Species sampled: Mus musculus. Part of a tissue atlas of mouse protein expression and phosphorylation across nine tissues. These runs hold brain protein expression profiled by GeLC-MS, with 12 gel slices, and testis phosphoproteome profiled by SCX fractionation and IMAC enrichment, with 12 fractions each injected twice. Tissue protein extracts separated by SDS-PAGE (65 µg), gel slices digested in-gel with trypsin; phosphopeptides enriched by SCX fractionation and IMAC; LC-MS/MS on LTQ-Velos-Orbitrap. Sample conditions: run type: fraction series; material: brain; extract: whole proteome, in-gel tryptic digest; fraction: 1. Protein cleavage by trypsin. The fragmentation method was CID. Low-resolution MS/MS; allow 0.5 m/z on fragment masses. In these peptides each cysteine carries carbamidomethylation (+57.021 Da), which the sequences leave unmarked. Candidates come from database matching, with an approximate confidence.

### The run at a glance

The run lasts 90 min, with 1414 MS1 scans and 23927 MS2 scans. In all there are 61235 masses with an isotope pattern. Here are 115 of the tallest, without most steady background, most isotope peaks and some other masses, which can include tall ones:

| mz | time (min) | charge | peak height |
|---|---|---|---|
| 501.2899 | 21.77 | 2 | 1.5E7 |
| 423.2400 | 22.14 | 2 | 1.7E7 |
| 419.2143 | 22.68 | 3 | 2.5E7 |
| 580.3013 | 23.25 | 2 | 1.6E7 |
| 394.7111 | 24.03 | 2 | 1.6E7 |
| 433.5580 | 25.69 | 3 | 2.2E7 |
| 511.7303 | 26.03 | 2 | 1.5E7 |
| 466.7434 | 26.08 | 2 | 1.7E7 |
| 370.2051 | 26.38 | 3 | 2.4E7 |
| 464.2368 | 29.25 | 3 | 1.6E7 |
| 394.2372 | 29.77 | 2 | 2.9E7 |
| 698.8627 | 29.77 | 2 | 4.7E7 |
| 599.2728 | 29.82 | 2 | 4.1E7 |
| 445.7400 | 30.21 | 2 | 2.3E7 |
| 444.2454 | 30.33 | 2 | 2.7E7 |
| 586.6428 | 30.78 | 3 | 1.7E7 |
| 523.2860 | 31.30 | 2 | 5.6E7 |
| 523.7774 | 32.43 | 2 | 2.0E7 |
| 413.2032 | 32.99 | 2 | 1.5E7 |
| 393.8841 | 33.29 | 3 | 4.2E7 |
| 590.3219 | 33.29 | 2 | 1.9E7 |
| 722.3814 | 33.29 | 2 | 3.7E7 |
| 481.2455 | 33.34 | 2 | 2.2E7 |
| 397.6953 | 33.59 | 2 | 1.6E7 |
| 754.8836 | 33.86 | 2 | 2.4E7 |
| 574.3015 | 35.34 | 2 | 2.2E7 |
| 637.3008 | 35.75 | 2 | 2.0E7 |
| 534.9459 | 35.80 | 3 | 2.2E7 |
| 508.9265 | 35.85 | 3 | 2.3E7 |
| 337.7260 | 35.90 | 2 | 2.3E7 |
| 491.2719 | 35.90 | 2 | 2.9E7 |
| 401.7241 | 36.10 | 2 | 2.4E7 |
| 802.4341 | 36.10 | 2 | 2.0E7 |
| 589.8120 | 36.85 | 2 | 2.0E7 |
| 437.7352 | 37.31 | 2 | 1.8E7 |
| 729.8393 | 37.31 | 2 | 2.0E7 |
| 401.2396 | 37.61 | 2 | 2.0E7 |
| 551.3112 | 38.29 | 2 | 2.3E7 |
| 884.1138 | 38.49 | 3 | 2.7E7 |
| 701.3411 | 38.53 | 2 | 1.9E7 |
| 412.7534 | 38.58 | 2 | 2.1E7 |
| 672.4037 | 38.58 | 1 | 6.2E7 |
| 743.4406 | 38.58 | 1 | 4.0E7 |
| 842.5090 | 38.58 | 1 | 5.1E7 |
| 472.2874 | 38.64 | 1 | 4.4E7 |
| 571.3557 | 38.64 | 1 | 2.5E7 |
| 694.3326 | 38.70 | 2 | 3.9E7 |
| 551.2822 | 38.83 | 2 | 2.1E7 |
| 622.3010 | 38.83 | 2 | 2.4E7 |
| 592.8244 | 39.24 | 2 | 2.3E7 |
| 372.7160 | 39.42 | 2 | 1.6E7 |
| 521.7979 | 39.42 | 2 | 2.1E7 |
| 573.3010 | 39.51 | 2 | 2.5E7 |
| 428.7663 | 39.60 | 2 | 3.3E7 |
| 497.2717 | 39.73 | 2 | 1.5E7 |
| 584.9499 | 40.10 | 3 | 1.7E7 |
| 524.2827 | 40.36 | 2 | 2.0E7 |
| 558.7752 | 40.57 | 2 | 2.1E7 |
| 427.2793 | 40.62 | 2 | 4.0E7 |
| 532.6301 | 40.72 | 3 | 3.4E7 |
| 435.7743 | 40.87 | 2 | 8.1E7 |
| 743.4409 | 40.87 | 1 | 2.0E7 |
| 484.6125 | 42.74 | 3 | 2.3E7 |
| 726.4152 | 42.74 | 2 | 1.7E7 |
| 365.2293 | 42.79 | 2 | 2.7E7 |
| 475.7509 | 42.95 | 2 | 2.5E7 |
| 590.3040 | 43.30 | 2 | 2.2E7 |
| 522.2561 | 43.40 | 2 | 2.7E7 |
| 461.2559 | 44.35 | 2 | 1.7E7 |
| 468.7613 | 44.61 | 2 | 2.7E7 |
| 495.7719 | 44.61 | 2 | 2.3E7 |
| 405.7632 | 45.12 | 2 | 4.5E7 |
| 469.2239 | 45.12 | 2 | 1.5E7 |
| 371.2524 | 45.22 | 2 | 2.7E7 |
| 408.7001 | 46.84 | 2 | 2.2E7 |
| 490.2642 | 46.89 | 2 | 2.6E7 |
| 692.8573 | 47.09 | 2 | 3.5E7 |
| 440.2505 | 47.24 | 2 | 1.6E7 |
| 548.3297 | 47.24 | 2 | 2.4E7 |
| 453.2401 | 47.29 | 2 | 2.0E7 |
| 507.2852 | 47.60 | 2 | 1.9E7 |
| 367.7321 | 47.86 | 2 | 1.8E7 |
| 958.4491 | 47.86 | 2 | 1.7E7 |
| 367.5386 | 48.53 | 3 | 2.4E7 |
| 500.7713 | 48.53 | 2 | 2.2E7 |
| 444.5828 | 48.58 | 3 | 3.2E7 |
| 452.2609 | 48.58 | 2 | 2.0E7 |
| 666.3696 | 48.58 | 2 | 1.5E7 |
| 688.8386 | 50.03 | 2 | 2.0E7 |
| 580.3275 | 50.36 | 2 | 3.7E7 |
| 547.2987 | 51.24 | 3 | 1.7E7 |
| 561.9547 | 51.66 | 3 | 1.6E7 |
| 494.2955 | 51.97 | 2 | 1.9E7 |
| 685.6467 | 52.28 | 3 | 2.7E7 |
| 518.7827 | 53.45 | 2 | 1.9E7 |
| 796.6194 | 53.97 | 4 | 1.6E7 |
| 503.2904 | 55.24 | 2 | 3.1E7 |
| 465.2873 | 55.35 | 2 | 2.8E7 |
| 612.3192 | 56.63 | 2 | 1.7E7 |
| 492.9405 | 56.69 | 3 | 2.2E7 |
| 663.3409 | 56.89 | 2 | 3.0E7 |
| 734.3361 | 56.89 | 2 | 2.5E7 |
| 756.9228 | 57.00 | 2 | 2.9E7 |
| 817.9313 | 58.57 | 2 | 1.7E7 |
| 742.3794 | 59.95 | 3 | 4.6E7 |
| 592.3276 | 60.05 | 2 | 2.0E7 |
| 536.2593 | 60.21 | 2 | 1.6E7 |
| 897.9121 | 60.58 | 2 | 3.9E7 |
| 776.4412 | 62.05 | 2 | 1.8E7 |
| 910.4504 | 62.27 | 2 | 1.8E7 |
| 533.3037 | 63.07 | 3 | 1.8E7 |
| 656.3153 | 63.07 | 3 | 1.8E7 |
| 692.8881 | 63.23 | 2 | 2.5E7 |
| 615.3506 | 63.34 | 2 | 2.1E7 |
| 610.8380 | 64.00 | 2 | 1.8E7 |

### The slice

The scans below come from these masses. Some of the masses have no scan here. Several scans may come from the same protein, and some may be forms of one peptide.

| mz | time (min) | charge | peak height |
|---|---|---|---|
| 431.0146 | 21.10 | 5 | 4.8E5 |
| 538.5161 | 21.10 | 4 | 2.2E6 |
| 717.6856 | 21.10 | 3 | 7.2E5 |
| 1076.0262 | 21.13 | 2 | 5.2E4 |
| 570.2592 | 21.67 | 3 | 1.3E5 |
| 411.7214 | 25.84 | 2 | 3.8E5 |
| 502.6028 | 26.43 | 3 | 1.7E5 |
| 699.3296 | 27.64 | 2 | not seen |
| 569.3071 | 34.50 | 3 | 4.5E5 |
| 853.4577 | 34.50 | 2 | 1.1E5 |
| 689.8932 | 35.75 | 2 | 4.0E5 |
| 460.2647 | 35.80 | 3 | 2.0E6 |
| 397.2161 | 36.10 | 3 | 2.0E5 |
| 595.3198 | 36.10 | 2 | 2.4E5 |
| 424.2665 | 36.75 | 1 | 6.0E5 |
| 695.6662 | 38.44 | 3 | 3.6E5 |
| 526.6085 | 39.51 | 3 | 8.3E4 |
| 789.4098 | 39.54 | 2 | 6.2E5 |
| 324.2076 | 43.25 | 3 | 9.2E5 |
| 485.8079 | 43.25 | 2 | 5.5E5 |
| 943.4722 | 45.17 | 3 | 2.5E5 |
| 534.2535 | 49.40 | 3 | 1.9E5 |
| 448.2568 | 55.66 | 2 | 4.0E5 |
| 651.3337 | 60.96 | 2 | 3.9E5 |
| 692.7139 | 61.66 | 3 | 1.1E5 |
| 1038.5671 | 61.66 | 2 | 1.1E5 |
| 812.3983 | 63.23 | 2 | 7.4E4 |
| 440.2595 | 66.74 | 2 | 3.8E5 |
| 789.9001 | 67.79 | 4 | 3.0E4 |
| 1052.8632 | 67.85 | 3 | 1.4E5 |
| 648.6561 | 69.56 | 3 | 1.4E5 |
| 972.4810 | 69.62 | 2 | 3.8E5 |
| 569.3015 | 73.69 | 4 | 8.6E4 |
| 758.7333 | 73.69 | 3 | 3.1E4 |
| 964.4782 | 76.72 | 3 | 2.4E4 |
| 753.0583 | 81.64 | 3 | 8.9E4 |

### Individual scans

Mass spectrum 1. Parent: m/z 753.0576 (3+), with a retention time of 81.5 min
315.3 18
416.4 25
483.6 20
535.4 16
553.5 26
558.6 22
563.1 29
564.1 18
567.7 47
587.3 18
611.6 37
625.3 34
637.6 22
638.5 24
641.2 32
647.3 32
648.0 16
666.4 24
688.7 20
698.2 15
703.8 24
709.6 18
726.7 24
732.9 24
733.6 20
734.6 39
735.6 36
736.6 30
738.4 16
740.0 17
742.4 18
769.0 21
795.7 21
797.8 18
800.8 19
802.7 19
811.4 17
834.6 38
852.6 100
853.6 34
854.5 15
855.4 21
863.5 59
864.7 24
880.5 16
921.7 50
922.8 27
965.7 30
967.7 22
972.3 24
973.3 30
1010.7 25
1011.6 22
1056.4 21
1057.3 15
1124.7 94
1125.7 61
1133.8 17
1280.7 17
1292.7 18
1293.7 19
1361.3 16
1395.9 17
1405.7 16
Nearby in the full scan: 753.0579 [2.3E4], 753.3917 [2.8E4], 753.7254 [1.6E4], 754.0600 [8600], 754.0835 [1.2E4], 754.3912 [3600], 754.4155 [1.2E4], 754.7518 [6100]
Assignment: [Gln->pyro-Glu]-QLCDHILFNPAIWIHTPAK, 0.99
Protein: Neurobeachin (Nbea, Q9EPN1)
Peak labels: 852.6 -> y7; 1124.7 -> b9; 1125.7 -> b9 isotope; 863.5 -> b7; 921.7 -> b15++; 567.7 -> y10++; 834.6 -> y7-H2O; 611.6 -> b10++; 853.6 -> y7 isotope; 625.3 -> y16+++; 647.3 -> b11++; 965.7 -> y8; 563.1 -> b9++; 553.5 -> y5; 1010.7 -> b8; 416.4 -> y4; 972.3 -> b16++; 666.4 -> y6; 558.6 -> y10-H2O++; 1056.4 -> b18++; 483.6 -> y8++; 315.3 -> y3; 1292.7 -> b11; 811.4 -> y14++; 1133.8 -> y10; 698.2 -> y12++

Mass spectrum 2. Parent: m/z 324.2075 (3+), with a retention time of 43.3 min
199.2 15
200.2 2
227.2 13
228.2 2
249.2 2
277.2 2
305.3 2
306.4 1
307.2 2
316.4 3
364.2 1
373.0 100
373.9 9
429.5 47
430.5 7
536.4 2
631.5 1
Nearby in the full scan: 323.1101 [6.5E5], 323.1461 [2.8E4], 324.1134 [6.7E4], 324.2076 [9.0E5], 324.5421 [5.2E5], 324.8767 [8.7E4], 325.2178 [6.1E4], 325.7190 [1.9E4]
Assignment: ILLYHAIK, 0.90
Protein: Neurobeachin (Nbea, Q9EPN1)
Peak labels: 373.0 -> y6++; 429.5 -> y7++; 199.2 -> a2; 227.2 -> b2; 316.4 -> y5++; 307.2 -> y5-H2O++

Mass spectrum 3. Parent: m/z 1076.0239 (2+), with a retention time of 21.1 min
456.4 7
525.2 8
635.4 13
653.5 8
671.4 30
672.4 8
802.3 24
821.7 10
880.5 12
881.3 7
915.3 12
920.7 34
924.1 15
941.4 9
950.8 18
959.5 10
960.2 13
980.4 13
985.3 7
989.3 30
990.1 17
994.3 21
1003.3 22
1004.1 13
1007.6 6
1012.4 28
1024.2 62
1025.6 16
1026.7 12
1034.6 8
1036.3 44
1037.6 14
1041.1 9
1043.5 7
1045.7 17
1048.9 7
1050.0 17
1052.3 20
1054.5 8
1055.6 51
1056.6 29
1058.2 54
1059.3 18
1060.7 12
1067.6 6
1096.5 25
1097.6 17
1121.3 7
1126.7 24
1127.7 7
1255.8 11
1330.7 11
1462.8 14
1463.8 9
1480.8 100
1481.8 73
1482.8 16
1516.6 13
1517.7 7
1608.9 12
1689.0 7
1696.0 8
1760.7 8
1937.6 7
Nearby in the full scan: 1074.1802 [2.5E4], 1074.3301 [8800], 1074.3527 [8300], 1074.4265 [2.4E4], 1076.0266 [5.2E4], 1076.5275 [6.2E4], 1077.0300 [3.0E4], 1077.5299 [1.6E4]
Assignment: SSHGSSKPQEAPHSVTAASASK, 0.99
Protein: Neurobeachin (Nbea, Q9EPN1)
Peak labels: 1480.8 -> y15; 1481.8 -> y15 isotope; 1055.6 -> y11; 920.7 -> y19++; 989.3 -> y20++; 671.4 -> b7; 1056.6 -> y11 isotope; 1096.5 -> b11; 1126.7 -> y12; 1003.3 -> b21++; 1097.6 -> b11 isotope; 1025.6 -> b10; 924.1 -> b19++; 1462.8 -> y15-H2O; 1037.6 -> y11-H2O; 635.4 -> y7; 1026.7 -> b10 isotope; 880.5 -> b18++; 1608.9 -> y16; 1330.7 -> b13; 1255.8 -> y13; 821.7 -> y9; 1463.8 -> y15-H2O isotope; 1696.0 -> y17; 672.4 -> b7 isotope; 525.2 -> b6-H2O; 653.5 -> b7-H2O; 1127.7 -> y12 isotope; 456.4 -> b5; 1689.0 -> b17; 1007.6 -> b10-H2O

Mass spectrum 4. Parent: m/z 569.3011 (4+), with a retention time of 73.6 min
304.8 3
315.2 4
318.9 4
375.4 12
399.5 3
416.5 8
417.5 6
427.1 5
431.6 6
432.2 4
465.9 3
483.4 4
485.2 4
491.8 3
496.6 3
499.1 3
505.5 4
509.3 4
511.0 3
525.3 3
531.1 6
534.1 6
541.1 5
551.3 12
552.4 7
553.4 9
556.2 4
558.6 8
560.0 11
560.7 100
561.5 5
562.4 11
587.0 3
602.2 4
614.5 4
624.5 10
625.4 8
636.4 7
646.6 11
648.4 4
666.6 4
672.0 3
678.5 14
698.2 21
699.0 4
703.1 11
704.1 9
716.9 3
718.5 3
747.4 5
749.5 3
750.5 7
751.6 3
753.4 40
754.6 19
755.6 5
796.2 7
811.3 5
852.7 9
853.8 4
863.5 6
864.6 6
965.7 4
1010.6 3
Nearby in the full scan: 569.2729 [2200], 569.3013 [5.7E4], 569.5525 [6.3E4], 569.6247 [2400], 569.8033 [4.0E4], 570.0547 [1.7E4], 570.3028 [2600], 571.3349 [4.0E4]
Compared with scan 1, this peptide measures about 17.02 Da heavier. Shared peaks include scan 1's y3, y4, y5, y6, y7, y8 and y12++.
Assignment: QLCDHILFNPAIWIHTPAK, 0.99
Protein: Neurobeachin (Nbea, Q9EPN1)
Peak labels: 698.2 -> y12++; 678.5 -> y17+++; 646.6 -> b11-H2O++; 703.1 -> b12-H2O++; 562.4 -> b9-H2O++; 624.5 -> y11++; 553.4 -> y5; 852.7 -> y7; 416.5 -> y4; 636.4 -> b5-H2O; 853.8 -> y7 isotope; 315.2 -> y3; 965.7 -> y8; 666.6 -> y6; 749.5 -> b6-H2O

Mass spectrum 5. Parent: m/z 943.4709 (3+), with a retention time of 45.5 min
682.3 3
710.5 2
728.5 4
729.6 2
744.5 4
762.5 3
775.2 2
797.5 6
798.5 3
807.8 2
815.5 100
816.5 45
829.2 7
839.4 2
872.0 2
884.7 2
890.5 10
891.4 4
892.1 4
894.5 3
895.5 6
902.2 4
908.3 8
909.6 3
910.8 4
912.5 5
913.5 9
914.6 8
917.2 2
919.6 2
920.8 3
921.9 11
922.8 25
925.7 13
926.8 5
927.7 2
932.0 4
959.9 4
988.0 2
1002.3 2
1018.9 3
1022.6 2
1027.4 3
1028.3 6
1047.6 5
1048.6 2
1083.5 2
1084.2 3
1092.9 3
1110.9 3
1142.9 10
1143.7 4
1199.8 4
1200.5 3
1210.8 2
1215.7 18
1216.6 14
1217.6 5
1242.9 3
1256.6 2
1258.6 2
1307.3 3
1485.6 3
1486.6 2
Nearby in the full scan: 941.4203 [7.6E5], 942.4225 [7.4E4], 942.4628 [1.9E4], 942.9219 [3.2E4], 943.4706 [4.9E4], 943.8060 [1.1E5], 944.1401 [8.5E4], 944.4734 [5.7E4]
Assignment: SQESLTEHPSEM[Oxidation]LKPAPSISSISQTK, 0.90
Protein: Neurobeachin (Nbea, Q9EPN1)
Peak labels: 1215.7 -> y12; 1216.6 -> y12 isotope; 1142.9 -> y21++; 1047.6 -> y10; 912.5 -> b8; 1307.3 -> y24++; 1485.6 -> b13; 1048.6 -> y10 isotope; 1486.6 -> b13 isotope

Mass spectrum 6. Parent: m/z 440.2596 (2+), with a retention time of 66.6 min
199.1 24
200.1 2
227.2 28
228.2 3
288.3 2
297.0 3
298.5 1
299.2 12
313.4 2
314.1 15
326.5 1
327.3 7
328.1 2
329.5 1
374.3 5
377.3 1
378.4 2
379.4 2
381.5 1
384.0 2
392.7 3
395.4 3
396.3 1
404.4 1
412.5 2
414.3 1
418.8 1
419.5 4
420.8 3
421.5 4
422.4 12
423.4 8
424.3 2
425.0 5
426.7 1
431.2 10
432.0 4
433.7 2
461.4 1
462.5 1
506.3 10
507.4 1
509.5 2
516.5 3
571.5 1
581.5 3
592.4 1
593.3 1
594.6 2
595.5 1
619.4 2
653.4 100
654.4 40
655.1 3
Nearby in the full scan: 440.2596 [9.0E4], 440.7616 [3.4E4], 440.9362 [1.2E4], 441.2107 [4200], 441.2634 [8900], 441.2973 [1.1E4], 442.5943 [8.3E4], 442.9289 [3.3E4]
Assignment: LLFSMLR, 0.98
Protein: Neurobeachin (Nbea, Q9EPN1)
Peak labels: 653.4 -> y5; 654.4 -> y5 isotope; 227.2 -> b2; 199.1 -> a2; 431.2 -> parent-H2O++; 506.3 -> y4; 327.3 -> y5++; 374.3 -> b3; 507.4 -> y4 isotope

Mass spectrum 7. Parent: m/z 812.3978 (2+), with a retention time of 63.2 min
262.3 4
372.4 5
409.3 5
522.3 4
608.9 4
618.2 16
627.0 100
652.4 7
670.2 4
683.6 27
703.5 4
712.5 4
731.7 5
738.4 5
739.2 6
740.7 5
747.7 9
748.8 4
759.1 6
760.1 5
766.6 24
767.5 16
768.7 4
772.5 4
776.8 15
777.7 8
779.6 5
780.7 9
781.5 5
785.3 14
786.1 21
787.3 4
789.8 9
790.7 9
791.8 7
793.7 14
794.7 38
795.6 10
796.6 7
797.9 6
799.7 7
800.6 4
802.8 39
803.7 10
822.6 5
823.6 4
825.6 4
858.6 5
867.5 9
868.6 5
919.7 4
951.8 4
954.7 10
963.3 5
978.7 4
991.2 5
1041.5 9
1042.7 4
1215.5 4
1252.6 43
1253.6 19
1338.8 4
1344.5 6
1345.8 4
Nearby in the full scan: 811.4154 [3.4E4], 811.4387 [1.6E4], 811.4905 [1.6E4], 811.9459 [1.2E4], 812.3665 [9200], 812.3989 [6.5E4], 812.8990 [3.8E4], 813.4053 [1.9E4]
Assignment: EELPNSSTPFLFDK, 0.99
Protein: Neurobeachin (Nbea, Q9EPN1)
Peak labels: 627.0 -> y11++; 1252.6 -> y11; 683.6 -> y12++; 766.6 -> y6; 1253.6 -> y11 isotope; 954.7 -> y8; 1041.5 -> y9; 867.5 -> y7; 868.6 -> y7 isotope; 409.3 -> y3; 372.4 -> b3; 670.2 -> b6; 1042.7 -> y9 isotope; 262.3 -> y2; 522.3 -> y4

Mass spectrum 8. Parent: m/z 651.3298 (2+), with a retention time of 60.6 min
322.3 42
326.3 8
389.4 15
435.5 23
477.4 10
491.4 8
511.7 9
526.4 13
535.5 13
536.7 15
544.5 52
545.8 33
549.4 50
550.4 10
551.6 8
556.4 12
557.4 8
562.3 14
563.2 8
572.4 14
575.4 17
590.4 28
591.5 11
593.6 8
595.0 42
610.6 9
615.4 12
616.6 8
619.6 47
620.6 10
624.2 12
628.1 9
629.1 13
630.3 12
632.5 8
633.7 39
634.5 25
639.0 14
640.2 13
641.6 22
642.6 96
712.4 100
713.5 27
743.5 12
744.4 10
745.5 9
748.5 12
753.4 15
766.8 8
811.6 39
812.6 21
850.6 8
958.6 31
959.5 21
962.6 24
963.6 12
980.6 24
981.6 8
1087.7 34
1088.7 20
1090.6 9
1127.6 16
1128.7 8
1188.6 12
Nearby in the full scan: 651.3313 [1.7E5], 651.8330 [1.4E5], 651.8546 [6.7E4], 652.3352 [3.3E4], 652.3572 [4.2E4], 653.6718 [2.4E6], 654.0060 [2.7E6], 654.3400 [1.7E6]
Assignment: ITEM[Oxidation]VYNIFR, 0.99
Protein: Neurobeachin (Nbea, Q9EPN1)
Peak labels: 712.4 -> y5; 642.6 -> parent-H2O++; 544.5 -> y8++; 549.4 -> y4; 322.3 -> y2; 595.0 -> y9++; 811.6 -> y6; 1087.7 -> y8; 958.6 -> y7; 590.4 -> b5; 713.5 -> y5 isotope; 980.6 -> b8; 962.6 -> b8-H2O; 435.5 -> y3; 812.6 -> y6 isotope; 959.5 -> y7 isotope; 1088.7 -> y8 isotope; 1127.6 -> b9; 753.4 -> b6; 572.4 -> b5-H2O; 1188.6 -> y9; 591.5 -> b5 isotope; 550.4 -> y4 isotope; 491.4 -> b4; 1128.7 -> b9 isotope; 981.6 -> b8 isotope; 326.3 -> b3-H2O; 850.6 -> b7-NH3

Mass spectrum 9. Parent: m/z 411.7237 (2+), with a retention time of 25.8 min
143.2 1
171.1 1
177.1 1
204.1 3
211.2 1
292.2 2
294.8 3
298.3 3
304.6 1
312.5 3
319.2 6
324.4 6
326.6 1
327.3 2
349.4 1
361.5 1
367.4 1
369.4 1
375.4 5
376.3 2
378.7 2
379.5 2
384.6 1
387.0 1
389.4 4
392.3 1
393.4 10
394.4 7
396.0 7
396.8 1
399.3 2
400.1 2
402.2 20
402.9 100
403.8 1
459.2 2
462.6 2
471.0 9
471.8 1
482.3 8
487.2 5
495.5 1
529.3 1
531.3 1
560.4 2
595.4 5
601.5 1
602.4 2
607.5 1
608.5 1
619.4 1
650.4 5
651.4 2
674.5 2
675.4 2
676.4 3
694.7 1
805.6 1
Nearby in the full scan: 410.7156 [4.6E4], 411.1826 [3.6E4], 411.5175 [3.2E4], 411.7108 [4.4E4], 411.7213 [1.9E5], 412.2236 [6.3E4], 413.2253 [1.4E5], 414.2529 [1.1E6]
Assignment: QVLYDGK, 0.90
Protein: Neurobeachin (Nbea, Q9EPN1)
Peak labels: 402.9 -> parent-H2O++; 482.3 -> y4; 319.2 -> y3; 324.4 -> b3-NH3; 595.4 -> y5; 298.3 -> y5++; 204.1 -> y2

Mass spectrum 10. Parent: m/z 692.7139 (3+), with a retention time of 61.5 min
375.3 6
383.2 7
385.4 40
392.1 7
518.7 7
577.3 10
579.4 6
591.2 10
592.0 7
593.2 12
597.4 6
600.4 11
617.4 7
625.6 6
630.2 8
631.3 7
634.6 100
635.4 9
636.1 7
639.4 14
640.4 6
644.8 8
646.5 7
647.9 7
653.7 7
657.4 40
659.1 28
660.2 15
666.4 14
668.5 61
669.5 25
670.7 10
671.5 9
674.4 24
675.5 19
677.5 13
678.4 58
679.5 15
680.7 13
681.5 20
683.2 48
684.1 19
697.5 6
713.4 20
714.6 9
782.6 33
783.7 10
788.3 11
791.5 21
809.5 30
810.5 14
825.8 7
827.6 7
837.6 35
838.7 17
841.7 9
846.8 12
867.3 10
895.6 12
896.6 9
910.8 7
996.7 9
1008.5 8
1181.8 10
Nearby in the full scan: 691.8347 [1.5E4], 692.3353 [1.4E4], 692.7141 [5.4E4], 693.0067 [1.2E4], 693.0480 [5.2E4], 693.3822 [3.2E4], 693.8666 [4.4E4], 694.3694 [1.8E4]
Assignment: GAAGSGPVVLPAGM[Oxidation]INPSVPIR, 0.90
Protein: Neurobeachin (Nbea, Q9EPN1)
Peak labels: 634.6 -> y12++; 668.5 -> y6; 678.4 -> b9-H2O; 385.4 -> y3; 837.6 -> b19-H2O++; 782.6 -> y7; 809.5 -> b10; 669.5 -> y6 isotope; 791.5 -> b10-H2O; 679.5 -> b9-H2O isotope; 810.5 -> b10 isotope; 846.8 -> b19++; 895.6 -> y8; 1181.8 -> b14; 867.3 -> y17++; 783.7 -> y7 isotope; 383.2 -> b6-H2O; 647.9 -> b15++; 910.8 -> y18++; 625.6 -> y12-H2O++; 579.4 -> b8-H2O; 597.4 -> b8

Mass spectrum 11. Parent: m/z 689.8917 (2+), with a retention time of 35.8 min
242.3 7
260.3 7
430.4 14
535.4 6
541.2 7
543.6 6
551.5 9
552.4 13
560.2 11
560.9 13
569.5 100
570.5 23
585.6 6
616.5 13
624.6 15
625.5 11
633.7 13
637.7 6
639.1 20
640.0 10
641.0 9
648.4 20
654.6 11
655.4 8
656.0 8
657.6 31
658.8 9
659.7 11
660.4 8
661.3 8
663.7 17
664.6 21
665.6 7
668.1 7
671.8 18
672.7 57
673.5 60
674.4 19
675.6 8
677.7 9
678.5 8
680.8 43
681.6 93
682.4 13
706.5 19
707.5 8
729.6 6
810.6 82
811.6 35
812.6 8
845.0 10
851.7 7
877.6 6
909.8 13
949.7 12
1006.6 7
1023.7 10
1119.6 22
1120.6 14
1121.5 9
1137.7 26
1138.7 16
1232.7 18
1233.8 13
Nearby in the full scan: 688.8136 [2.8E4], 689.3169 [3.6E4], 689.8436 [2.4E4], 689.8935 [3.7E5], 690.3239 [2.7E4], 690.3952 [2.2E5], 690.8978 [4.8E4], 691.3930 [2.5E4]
Assignment: LQNNVHGSVGIIK, 0.99
Protein: Neurobeachin (Nbea, Q9EPN1)
Peak labels: 569.5 -> b5 or y11++; 810.6 -> y8; 673.5 -> y7; 680.8 -> parent-H2O++; 811.6 -> y8 isotope; 1137.7 -> y11; 1119.6 -> b11; 674.4 -> y7 isotope; 706.5 -> b6; 1232.7 -> b12; 1138.7 -> y11 isotope; 430.4 -> y4; 1120.6 -> b11 isotope; 633.7 -> y12++; 616.5 -> y6; 909.8 -> y9; 1233.8 -> b12 isotope; 552.4 -> b5-NH3; 949.7 -> b9; 1023.7 -> y10; 551.5 -> b5-H2O or b11-H2O++; 707.5 -> b6 isotope; 260.3 -> y2; 1006.6 -> b10

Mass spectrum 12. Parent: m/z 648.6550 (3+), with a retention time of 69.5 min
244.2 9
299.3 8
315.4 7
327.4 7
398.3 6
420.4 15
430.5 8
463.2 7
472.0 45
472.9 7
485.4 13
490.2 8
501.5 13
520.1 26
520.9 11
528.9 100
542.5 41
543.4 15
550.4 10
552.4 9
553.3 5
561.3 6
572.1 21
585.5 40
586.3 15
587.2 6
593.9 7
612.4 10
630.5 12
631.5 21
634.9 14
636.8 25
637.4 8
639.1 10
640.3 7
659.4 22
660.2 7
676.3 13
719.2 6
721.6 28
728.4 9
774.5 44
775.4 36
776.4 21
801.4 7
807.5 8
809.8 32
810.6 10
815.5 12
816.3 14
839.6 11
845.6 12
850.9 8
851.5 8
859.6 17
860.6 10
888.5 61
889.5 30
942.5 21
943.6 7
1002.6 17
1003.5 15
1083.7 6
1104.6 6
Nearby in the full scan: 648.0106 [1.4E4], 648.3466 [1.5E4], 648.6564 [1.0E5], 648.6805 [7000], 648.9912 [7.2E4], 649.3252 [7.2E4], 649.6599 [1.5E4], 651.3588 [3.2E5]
Assignment: YYYWVINPADSSGIAPK, 0.99
Protein: Neurobeachin (Nbea, Q9EPN1)
Peak labels: 528.9 -> y11++; 888.5 -> b6; 472.0 -> y10++; 774.5 -> y8; 585.5 -> y12++; 809.8 -> y15++; 889.5 -> b6 isotope; 721.6 -> b12-H2O++; 659.4 -> y7; 942.5 -> y10; 1002.6 -> b7; 485.4 -> y5; 676.3 -> b4; 815.5 -> b14++; 845.6 -> y9; 550.4 -> b8++; 244.2 -> y2; 728.4 -> y14++; 299.3 -> a2; 850.9 -> b15++; 490.2 -> b3; 315.4 -> y3; 943.6 -> y10 isotope; 660.2 -> y7 isotope

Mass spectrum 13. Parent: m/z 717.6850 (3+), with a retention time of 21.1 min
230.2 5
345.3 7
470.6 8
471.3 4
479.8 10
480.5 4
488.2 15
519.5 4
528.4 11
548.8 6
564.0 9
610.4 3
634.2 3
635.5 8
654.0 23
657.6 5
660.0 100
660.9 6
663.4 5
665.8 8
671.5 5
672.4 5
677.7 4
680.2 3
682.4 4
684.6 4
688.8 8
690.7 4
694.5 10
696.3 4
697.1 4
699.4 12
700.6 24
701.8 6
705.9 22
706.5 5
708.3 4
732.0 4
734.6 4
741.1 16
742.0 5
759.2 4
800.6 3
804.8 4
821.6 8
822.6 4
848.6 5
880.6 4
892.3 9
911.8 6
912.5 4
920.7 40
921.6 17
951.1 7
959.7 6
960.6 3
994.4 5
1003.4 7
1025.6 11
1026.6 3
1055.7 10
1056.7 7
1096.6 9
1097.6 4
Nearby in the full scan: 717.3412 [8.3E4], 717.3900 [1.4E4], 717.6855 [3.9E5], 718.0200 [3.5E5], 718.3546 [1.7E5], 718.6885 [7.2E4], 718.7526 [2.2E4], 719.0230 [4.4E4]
Same neutral mass as scan 3, at another charge and at about the same time. Shared peaks include that scan's b7, b10, b11, b18++, y7, y9, y11 and y19++.
Assignment: SSHGSSKPQEAPHSVTAASASK, 0.99
Protein: Neurobeachin (Nbea, Q9EPN1)
Peak labels: 660.0 -> y20+++; 920.7 -> y19++; 700.6 -> b14-H2O++; 741.1 -> y15++; 1025.6 -> b10; 528.4 -> y11++; 479.8 -> y10++; 1055.7 -> y11; 564.0 -> y12++ or b17+++; 892.3 -> y18++; 1096.6 -> b11; 821.6 -> y9; 635.5 -> y7; 1056.7 -> y11 isotope; 548.8 -> b11++; 959.7 -> b20++; 848.6 -> y17++; 671.5 -> b7; 880.6 -> b18++; 734.6 -> y8; 1097.6 -> b11 isotope; 822.6 -> y9 isotope; 1026.6 -> b10 isotope

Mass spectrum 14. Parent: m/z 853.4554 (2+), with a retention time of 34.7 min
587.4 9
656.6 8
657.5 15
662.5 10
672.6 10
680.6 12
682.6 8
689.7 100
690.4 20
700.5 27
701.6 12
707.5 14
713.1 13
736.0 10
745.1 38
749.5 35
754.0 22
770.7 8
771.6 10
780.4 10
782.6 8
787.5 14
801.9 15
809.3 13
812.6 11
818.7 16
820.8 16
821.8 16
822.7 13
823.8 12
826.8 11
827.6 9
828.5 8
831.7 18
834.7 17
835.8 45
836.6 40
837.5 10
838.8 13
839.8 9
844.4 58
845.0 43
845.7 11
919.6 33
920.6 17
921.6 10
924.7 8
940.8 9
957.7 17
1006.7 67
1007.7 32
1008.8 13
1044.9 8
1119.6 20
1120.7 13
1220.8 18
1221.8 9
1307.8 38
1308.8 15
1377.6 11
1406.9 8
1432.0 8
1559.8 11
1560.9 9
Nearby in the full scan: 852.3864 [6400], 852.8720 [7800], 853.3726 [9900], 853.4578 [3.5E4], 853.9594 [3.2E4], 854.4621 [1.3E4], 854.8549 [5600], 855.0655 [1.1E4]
Assignment: KGNVSTISGLSSQTAGAK, 0.99
Protein: Neurobeachin (Nbea, Q9EPN1)
Peak labels: 1006.7 -> y11; 844.4 -> parent-H2O++; 745.1 -> b16++; 1307.8 -> y14; 749.5 -> y8; 919.6 -> y10; 1007.7 -> y11 isotope; 700.5 -> b7; 1119.6 -> y12; 1220.8 -> y13; 920.6 -> y10 isotope; 957.7 -> b10; 1308.8 -> y14 isotope; 787.5 -> b8; 1120.7 -> y12 isotope; 701.6 -> b7 isotope; 662.5 -> y7; 1221.8 -> y13 isotope; 587.4 -> b6; 1432.0 -> b15; 1406.9 -> y15; 770.7 -> b8-NH3; 682.6 -> b7-H2O

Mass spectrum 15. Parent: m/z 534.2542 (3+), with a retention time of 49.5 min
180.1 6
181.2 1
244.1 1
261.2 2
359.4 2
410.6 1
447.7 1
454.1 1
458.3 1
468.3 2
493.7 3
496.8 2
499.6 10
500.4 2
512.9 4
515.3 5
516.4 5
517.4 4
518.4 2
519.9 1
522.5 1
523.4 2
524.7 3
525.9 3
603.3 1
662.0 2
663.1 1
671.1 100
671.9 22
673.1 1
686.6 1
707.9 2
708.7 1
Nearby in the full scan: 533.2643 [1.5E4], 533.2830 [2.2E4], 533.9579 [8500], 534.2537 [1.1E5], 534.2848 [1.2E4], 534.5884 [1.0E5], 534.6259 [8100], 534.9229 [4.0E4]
Assignment: LM[Oxidation]PEQSFAHSFYK, 0.60; alternatively something unlisted, 0.40
Protein: Neurobeachin (Nbea, Q9EPN1), if the peptide is right
Peak labels: 671.1 -> y11++; 493.7 -> y8++; 662.0 -> y11-H2O++; 261.2 -> b2; 496.8 -> y12+++

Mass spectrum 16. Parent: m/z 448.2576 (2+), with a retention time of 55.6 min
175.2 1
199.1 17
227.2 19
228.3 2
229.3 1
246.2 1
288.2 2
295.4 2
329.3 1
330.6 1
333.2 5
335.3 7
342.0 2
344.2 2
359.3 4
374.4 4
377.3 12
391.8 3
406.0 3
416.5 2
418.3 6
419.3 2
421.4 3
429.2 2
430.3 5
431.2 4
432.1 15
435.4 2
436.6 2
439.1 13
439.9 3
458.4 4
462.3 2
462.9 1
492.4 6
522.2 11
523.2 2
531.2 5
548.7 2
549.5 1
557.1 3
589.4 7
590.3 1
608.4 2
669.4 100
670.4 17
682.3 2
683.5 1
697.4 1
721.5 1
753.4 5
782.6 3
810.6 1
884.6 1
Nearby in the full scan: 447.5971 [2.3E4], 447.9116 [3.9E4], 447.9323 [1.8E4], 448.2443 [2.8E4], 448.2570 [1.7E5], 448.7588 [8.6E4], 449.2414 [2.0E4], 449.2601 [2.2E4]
Relative to scan 6, the neutral mass is about 16.00 Da heavier. Shared peaks include scan 6's b2 and b3. Moved by the same mass, divided by the ion's charge: scan 6's y4 to 522.2, y5 to 669.4, y5++ to 335.3.
Assignment: LLFSM[Oxidation]LR, 0.99
Protein: Neurobeachin (Nbea, Q9EPN1)
Peak labels: 669.4 -> y5; 227.2 -> b2; 199.1 -> a2; 670.4 -> y5 isotope; 439.1 -> parent-H2O++; 522.2 -> y4; 335.3 -> y5++; 418.3 -> y3-NH3; 374.4 -> b3; 782.6 -> y6; 391.8 -> y6++; 288.2 -> y2; 523.2 -> y4 isotope; 419.3 -> y3-NH3 isotope

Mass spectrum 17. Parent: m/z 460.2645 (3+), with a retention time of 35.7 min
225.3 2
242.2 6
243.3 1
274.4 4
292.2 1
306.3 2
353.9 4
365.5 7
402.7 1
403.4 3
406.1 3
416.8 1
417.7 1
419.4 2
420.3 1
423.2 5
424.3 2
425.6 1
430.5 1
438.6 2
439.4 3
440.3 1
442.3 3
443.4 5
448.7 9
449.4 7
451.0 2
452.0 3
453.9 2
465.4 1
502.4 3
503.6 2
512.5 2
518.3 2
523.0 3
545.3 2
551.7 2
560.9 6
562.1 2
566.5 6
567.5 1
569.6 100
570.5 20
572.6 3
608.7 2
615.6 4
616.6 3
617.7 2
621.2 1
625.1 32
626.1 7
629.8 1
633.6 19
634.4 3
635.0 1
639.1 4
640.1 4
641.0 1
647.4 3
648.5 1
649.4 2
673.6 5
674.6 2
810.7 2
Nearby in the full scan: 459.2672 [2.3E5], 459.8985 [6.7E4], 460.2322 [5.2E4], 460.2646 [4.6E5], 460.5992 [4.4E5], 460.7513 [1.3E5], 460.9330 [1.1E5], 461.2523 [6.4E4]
Assignment: LQNNVHGSVGIIK, 0.99
Protein: Neurobeachin (Nbea, Q9EPN1)
Peak labels: 569.6 -> y11++ or b5; 633.6 -> y12++; 242.2 -> b2; 673.6 -> y7; 353.9 -> b6++; 406.1 -> y8++; 674.6 -> y7 isotope

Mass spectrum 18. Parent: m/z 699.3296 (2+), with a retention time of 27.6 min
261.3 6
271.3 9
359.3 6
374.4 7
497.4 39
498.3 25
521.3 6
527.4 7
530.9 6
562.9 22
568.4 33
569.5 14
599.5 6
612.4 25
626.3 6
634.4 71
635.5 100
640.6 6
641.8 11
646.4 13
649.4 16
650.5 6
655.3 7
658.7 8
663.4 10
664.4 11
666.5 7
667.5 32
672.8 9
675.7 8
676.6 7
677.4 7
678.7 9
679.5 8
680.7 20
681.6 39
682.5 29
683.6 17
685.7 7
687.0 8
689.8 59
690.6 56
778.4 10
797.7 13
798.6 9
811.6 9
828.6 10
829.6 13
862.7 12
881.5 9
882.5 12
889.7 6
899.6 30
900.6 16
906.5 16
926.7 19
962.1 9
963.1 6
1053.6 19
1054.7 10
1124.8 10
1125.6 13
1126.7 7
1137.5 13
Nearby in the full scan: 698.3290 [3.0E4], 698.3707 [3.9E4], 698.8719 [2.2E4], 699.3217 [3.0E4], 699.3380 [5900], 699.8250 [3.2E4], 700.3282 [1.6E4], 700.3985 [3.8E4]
Assignment: SSVAM[Oxidation]QEQM[Oxidation]LGGK, 0.90
Protein: Neurobeachin (Nbea, Q9EPN1)
Peak labels: 612.4 -> y11++; 562.9 -> y10++; 1053.6 -> y9; 649.4 -> y6; 906.5 -> y8; 1137.5 -> b10; 778.4 -> y7; 1054.7 -> y9 isotope; 1124.8 -> y10; 527.4 -> y9++; 374.4 -> y4; 261.3 -> y3; 650.5 -> y6 isotope; 521.3 -> y5

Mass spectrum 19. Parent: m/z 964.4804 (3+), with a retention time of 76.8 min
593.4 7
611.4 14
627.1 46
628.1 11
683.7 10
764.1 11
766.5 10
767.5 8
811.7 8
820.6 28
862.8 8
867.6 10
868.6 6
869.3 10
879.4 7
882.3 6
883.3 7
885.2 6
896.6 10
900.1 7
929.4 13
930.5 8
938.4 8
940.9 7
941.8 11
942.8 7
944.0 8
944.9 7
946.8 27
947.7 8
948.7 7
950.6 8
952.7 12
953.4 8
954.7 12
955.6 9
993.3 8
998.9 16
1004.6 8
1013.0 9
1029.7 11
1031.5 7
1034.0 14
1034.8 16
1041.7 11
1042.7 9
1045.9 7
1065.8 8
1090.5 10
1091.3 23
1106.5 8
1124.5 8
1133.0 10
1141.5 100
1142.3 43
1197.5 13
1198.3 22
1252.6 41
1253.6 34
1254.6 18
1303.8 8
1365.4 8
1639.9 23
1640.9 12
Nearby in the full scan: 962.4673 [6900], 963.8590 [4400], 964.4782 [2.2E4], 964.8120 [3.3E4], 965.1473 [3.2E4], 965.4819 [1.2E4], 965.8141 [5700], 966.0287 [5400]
Relative to scan 7, the neutral mass is about 1267.64 Da heavier. Shared peaks include scan 7's y6, y7, y8, y9, y11 and y11++. Shifted by that mass: scan 7's b3 to 1639.9 (b15 here).
Assignment: DN[Deamidated]GPLITLADEKEELPNSSTPFLFDK, 0.85; alternatively something unlisted, 0.15
Protein: Neurobeachin (Nbea, Q9EPN1)
Peak labels: 1141.5 -> y20++; 627.1 -> y11++; 1252.6 -> y11; 1253.6 -> y11 isotope; 820.6 -> b15++; 1639.9 -> b15; 998.9 -> y17++; 1034.0 -> y18++; 611.4 -> b6; 1197.5 -> y21++; 954.7 -> y8; 1640.9 -> b15 isotope; 1041.7 -> y9; 764.1 -> b14++; 867.6 -> y7; 766.5 -> y6; 1090.5 -> y19++; 896.6 -> b9; 1013.0 -> b19++; 1042.7 -> y9 isotope; 955.6 -> y8 isotope; 811.7 -> b15-H2O++; 879.4 -> b9-NH3; 593.4 -> b6-H2O; 940.9 -> y16++; 868.6 -> y7 isotope

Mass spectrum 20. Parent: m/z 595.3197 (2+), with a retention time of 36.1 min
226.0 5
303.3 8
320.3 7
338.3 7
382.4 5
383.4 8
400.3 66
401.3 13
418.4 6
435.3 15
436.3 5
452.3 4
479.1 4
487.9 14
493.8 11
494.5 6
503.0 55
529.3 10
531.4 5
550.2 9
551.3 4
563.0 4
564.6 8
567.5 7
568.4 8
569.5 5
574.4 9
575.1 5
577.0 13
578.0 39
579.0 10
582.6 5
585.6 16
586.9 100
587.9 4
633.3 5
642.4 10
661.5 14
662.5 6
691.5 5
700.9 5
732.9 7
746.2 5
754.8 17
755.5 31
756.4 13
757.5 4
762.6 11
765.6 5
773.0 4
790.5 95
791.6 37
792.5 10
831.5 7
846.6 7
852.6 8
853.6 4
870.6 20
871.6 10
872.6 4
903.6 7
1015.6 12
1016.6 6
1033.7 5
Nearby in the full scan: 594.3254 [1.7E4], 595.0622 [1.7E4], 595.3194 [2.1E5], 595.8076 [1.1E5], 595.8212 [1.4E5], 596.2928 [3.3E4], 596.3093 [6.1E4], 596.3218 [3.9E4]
Assignment: YRDILEPQR, 0.99
Protein: Neurobeachin (Nbea, Q9EPN1)
Peak labels: 790.5 -> b6; 400.3 -> y3; 791.6 -> b6 isotope; 755.5 -> y6; 870.6 -> y7; 435.3 -> b3; 661.5 -> b5; 401.3 -> y3 isotope; 756.4 -> y6 isotope; 1015.6 -> b8; 642.4 -> y5; 529.3 -> y4; 871.6 -> y7 isotope; 303.3 -> y2; 852.6 -> y7-H2O; 320.3 -> b2; 418.4 -> b3-NH3; 662.5 -> b5 isotope; 1016.6 -> b8 isotope; 436.3 -> b3 isotope; 382.4 -> y3-H2O

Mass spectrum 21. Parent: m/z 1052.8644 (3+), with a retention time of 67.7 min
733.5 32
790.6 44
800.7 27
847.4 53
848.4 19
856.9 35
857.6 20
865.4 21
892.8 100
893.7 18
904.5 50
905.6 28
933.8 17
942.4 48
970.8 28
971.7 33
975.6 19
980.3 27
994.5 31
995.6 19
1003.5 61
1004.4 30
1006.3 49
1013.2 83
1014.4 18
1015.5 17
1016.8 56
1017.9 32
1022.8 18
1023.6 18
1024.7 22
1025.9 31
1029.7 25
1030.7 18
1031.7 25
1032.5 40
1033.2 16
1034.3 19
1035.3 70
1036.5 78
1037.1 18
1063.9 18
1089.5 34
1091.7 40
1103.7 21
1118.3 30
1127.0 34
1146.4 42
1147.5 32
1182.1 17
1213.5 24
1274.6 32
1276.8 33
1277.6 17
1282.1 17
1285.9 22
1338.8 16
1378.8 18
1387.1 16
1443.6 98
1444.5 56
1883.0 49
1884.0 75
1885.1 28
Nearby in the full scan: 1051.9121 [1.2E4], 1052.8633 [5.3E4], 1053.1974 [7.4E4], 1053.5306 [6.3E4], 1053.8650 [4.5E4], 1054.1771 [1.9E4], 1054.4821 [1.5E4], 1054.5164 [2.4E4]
Assignment: [Acetyl]-ASDKPGPGLEPQPVALLAVGAGGGAGGGGAM[Oxidation]GEPR, 0.95
Protein: Neurobeachin (Nbea, Q9EPN1)
Peak labels: 892.8 -> b18++; 1443.6 -> b33++; 847.4 -> y9; 904.5 -> y10; 1883.0 -> b19; 1006.3 -> b21++; 942.4 -> b19++; 790.6 -> y8; 1146.4 -> y14; 1032.5 -> y12; 1091.7 -> b24++ or b11; 856.9 -> b17++; 1127.0 -> b25++; 1089.5 -> y13; 1276.8 -> b30++; 733.5 -> y7; 1147.5 -> y14 isotope; 1274.6 -> y16; 994.5 -> b10; 970.8 -> b20++; 905.6 -> y10 isotope; 800.7 -> b16++; 1024.7 -> y24-H2O++; 865.4 -> b9; 995.6 -> b10 isotope; 975.6 -> y11; 848.4 -> y9 isotope; 1378.8 -> b32++

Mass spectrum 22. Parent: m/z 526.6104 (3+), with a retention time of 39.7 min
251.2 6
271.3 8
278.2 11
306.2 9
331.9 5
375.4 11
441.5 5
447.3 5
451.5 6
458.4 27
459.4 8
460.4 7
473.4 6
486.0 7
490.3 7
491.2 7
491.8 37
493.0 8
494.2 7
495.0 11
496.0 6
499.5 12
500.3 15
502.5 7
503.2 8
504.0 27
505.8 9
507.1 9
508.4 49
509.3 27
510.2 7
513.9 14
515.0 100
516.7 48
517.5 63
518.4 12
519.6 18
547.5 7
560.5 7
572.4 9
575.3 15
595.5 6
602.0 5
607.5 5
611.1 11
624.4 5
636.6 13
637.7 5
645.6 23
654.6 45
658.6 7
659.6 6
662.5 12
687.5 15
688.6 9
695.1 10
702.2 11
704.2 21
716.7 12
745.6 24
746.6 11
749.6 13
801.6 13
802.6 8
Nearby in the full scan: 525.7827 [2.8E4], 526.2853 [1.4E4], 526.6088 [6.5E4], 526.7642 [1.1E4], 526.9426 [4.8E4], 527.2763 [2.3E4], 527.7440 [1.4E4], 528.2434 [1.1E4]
Against scan 14, the neutral mass is about 128.09 Da lighter. The peaks in common include scan 14's y7 and y8. Moved by the same mass: scan 14's b7 to 572.4 (b6 here).
Assignment: GNVSTISGLSSQTAGAK, 0.99
Protein: Neurobeachin (Nbea, Q9EPN1)
Peak labels: 654.6 -> y14++; 504.0 -> y11++; 704.2 -> y15++; 575.3 -> y6; 749.6 -> y8; 662.5 -> y7; 716.7 -> b16++ or b8; 611.1 -> y13++; 375.4 -> y8++; 572.4 -> b6; 271.3 -> b3; 502.5 -> b11++; 560.5 -> y12++; 447.3 -> y5

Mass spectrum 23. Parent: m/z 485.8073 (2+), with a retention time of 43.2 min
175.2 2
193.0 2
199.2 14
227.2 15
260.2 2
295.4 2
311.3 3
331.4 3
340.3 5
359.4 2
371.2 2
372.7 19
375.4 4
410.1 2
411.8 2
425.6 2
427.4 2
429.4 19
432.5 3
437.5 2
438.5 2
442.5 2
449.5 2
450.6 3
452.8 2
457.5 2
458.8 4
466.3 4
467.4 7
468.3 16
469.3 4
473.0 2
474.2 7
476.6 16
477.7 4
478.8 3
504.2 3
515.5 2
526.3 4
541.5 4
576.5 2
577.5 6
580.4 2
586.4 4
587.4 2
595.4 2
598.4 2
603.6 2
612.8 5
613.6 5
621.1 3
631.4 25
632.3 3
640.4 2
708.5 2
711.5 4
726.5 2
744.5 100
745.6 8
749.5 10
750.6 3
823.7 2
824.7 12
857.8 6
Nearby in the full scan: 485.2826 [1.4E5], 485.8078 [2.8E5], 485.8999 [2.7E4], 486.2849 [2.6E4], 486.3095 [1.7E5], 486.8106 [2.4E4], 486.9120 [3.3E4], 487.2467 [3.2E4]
The same neutral mass as scan 2, at another charge and at about the same time. Recurring here: scan 2's b2, y6++ and y7++.
Assignment: ILLYHAIK, 0.99
Protein: Neurobeachin (Nbea, Q9EPN1)
Peak labels: 744.5 -> y6; 631.4 -> y5; 429.4 -> y7++; 372.7 -> y6++; 476.6 -> parent-H2O++; 468.3 -> y4; 227.2 -> b2; 199.2 -> a2; 824.7 -> b7; 745.6 -> y6 isotope; 340.3 -> b3; 711.5 -> b6; 469.3 -> y4 isotope; 331.4 -> y3; 632.3 -> y5 isotope; 726.5 -> y6-H2O; 260.2 -> y2; 640.4 -> b5

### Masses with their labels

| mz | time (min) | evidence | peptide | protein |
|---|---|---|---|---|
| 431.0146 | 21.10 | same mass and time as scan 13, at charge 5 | SSHGSSKPQEAPHSVTAASASK | Nbea |
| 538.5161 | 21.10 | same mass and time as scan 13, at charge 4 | SSHGSSKPQEAPHSVTAASASK | Nbea |
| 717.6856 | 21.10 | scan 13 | SSHGSSKPQEAPHSVTAASASK | Nbea |
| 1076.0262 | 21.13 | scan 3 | SSHGSSKPQEAPHSVTAASASK | Nbea |
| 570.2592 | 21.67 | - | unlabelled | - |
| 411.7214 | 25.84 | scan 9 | QVLYDGK | Nbea |
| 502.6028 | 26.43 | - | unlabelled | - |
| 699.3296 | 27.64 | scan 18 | SSVAM[Oxidation]QEQM[Oxidation]LGGK | Nbea |
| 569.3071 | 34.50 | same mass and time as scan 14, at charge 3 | KGNVSTISGLSSQTAGAK | Nbea |
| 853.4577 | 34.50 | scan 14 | KGNVSTISGLSSQTAGAK | Nbea |
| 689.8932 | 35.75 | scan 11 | LQNNVHGSVGIIK | Nbea |
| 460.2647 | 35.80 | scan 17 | LQNNVHGSVGIIK | Nbea |
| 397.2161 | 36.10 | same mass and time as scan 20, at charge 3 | YRDILEPQR | Nbea |
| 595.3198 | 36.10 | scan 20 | YRDILEPQR | Nbea |
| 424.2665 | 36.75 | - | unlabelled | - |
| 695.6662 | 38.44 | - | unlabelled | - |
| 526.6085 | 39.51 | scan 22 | GNVSTISGLSSQTAGAK | Nbea |
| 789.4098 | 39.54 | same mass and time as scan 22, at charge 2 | GNVSTISGLSSQTAGAK | Nbea |
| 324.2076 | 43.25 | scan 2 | ILLYHAIK | Nbea |
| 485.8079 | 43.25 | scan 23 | ILLYHAIK | Nbea |
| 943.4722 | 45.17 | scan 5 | SQESLTEHPSEM[Oxidation]LKPAPSISSISQTK | Nbea |
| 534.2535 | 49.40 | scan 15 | LM[Oxidation]PEQSFAHSFYK (uncertain) | Nbea, if the peptide is right |
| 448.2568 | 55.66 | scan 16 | LLFSM[Oxidation]LR | Nbea |
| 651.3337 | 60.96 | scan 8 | ITEM[Oxidation]VYNIFR | Nbea |
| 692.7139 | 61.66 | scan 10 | GAAGSGPVVLPAGM[Oxidation]INPSVPIR | Nbea |
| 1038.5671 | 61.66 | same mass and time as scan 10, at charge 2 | GAAGSGPVVLPAGM[Oxidation]INPSVPIR | Nbea |
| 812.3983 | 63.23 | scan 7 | EELPNSSTPFLFDK | Nbea |
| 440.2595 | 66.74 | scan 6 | LLFSMLR | Nbea |
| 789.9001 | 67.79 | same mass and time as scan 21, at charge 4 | [Acetyl]-ASDKPGPGLEPQPVALLAVGAGGGAGGGGAM[Oxidation]GEPR | Nbea |
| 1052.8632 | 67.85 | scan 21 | [Acetyl]-ASDKPGPGLEPQPVALLAVGAGGGAGGGGAM[Oxidation]GEPR | Nbea |
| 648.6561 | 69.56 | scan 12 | YYYWVINPADSSGIAPK | Nbea |
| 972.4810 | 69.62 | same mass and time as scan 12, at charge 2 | YYYWVINPADSSGIAPK | Nbea |
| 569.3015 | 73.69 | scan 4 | QLCDHILFNPAIWIHTPAK | Nbea |
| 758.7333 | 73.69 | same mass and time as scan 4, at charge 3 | QLCDHILFNPAIWIHTPAK | Nbea |
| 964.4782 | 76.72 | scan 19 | DN[Deamidated]GPLITLADEKEELPNSSTPFLFDK | Nbea |
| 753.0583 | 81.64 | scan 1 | [Gln->pyro-Glu]-QLCDHILFNPAIWIHTPAK | Nbea |

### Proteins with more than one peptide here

- Scans 1, 2, 3, 4, 5, 6, 7, 8, 9, 10, 11, 12, 13, 14, 16, 17, 18, 19, 20, 21, 22 and 23: 17 peptides of Neurobeachin (Nbea, Q9EPN1). These scans cover residues 2-58, 187-193, 422-428, 527-539, 583-601, 639-655, 902-919, 968-985, 1097-1109, 1115-1140, 1487-1508, 1569-1577 and 1704-1729 of its 2936 residues. Scan 15 may belong here too.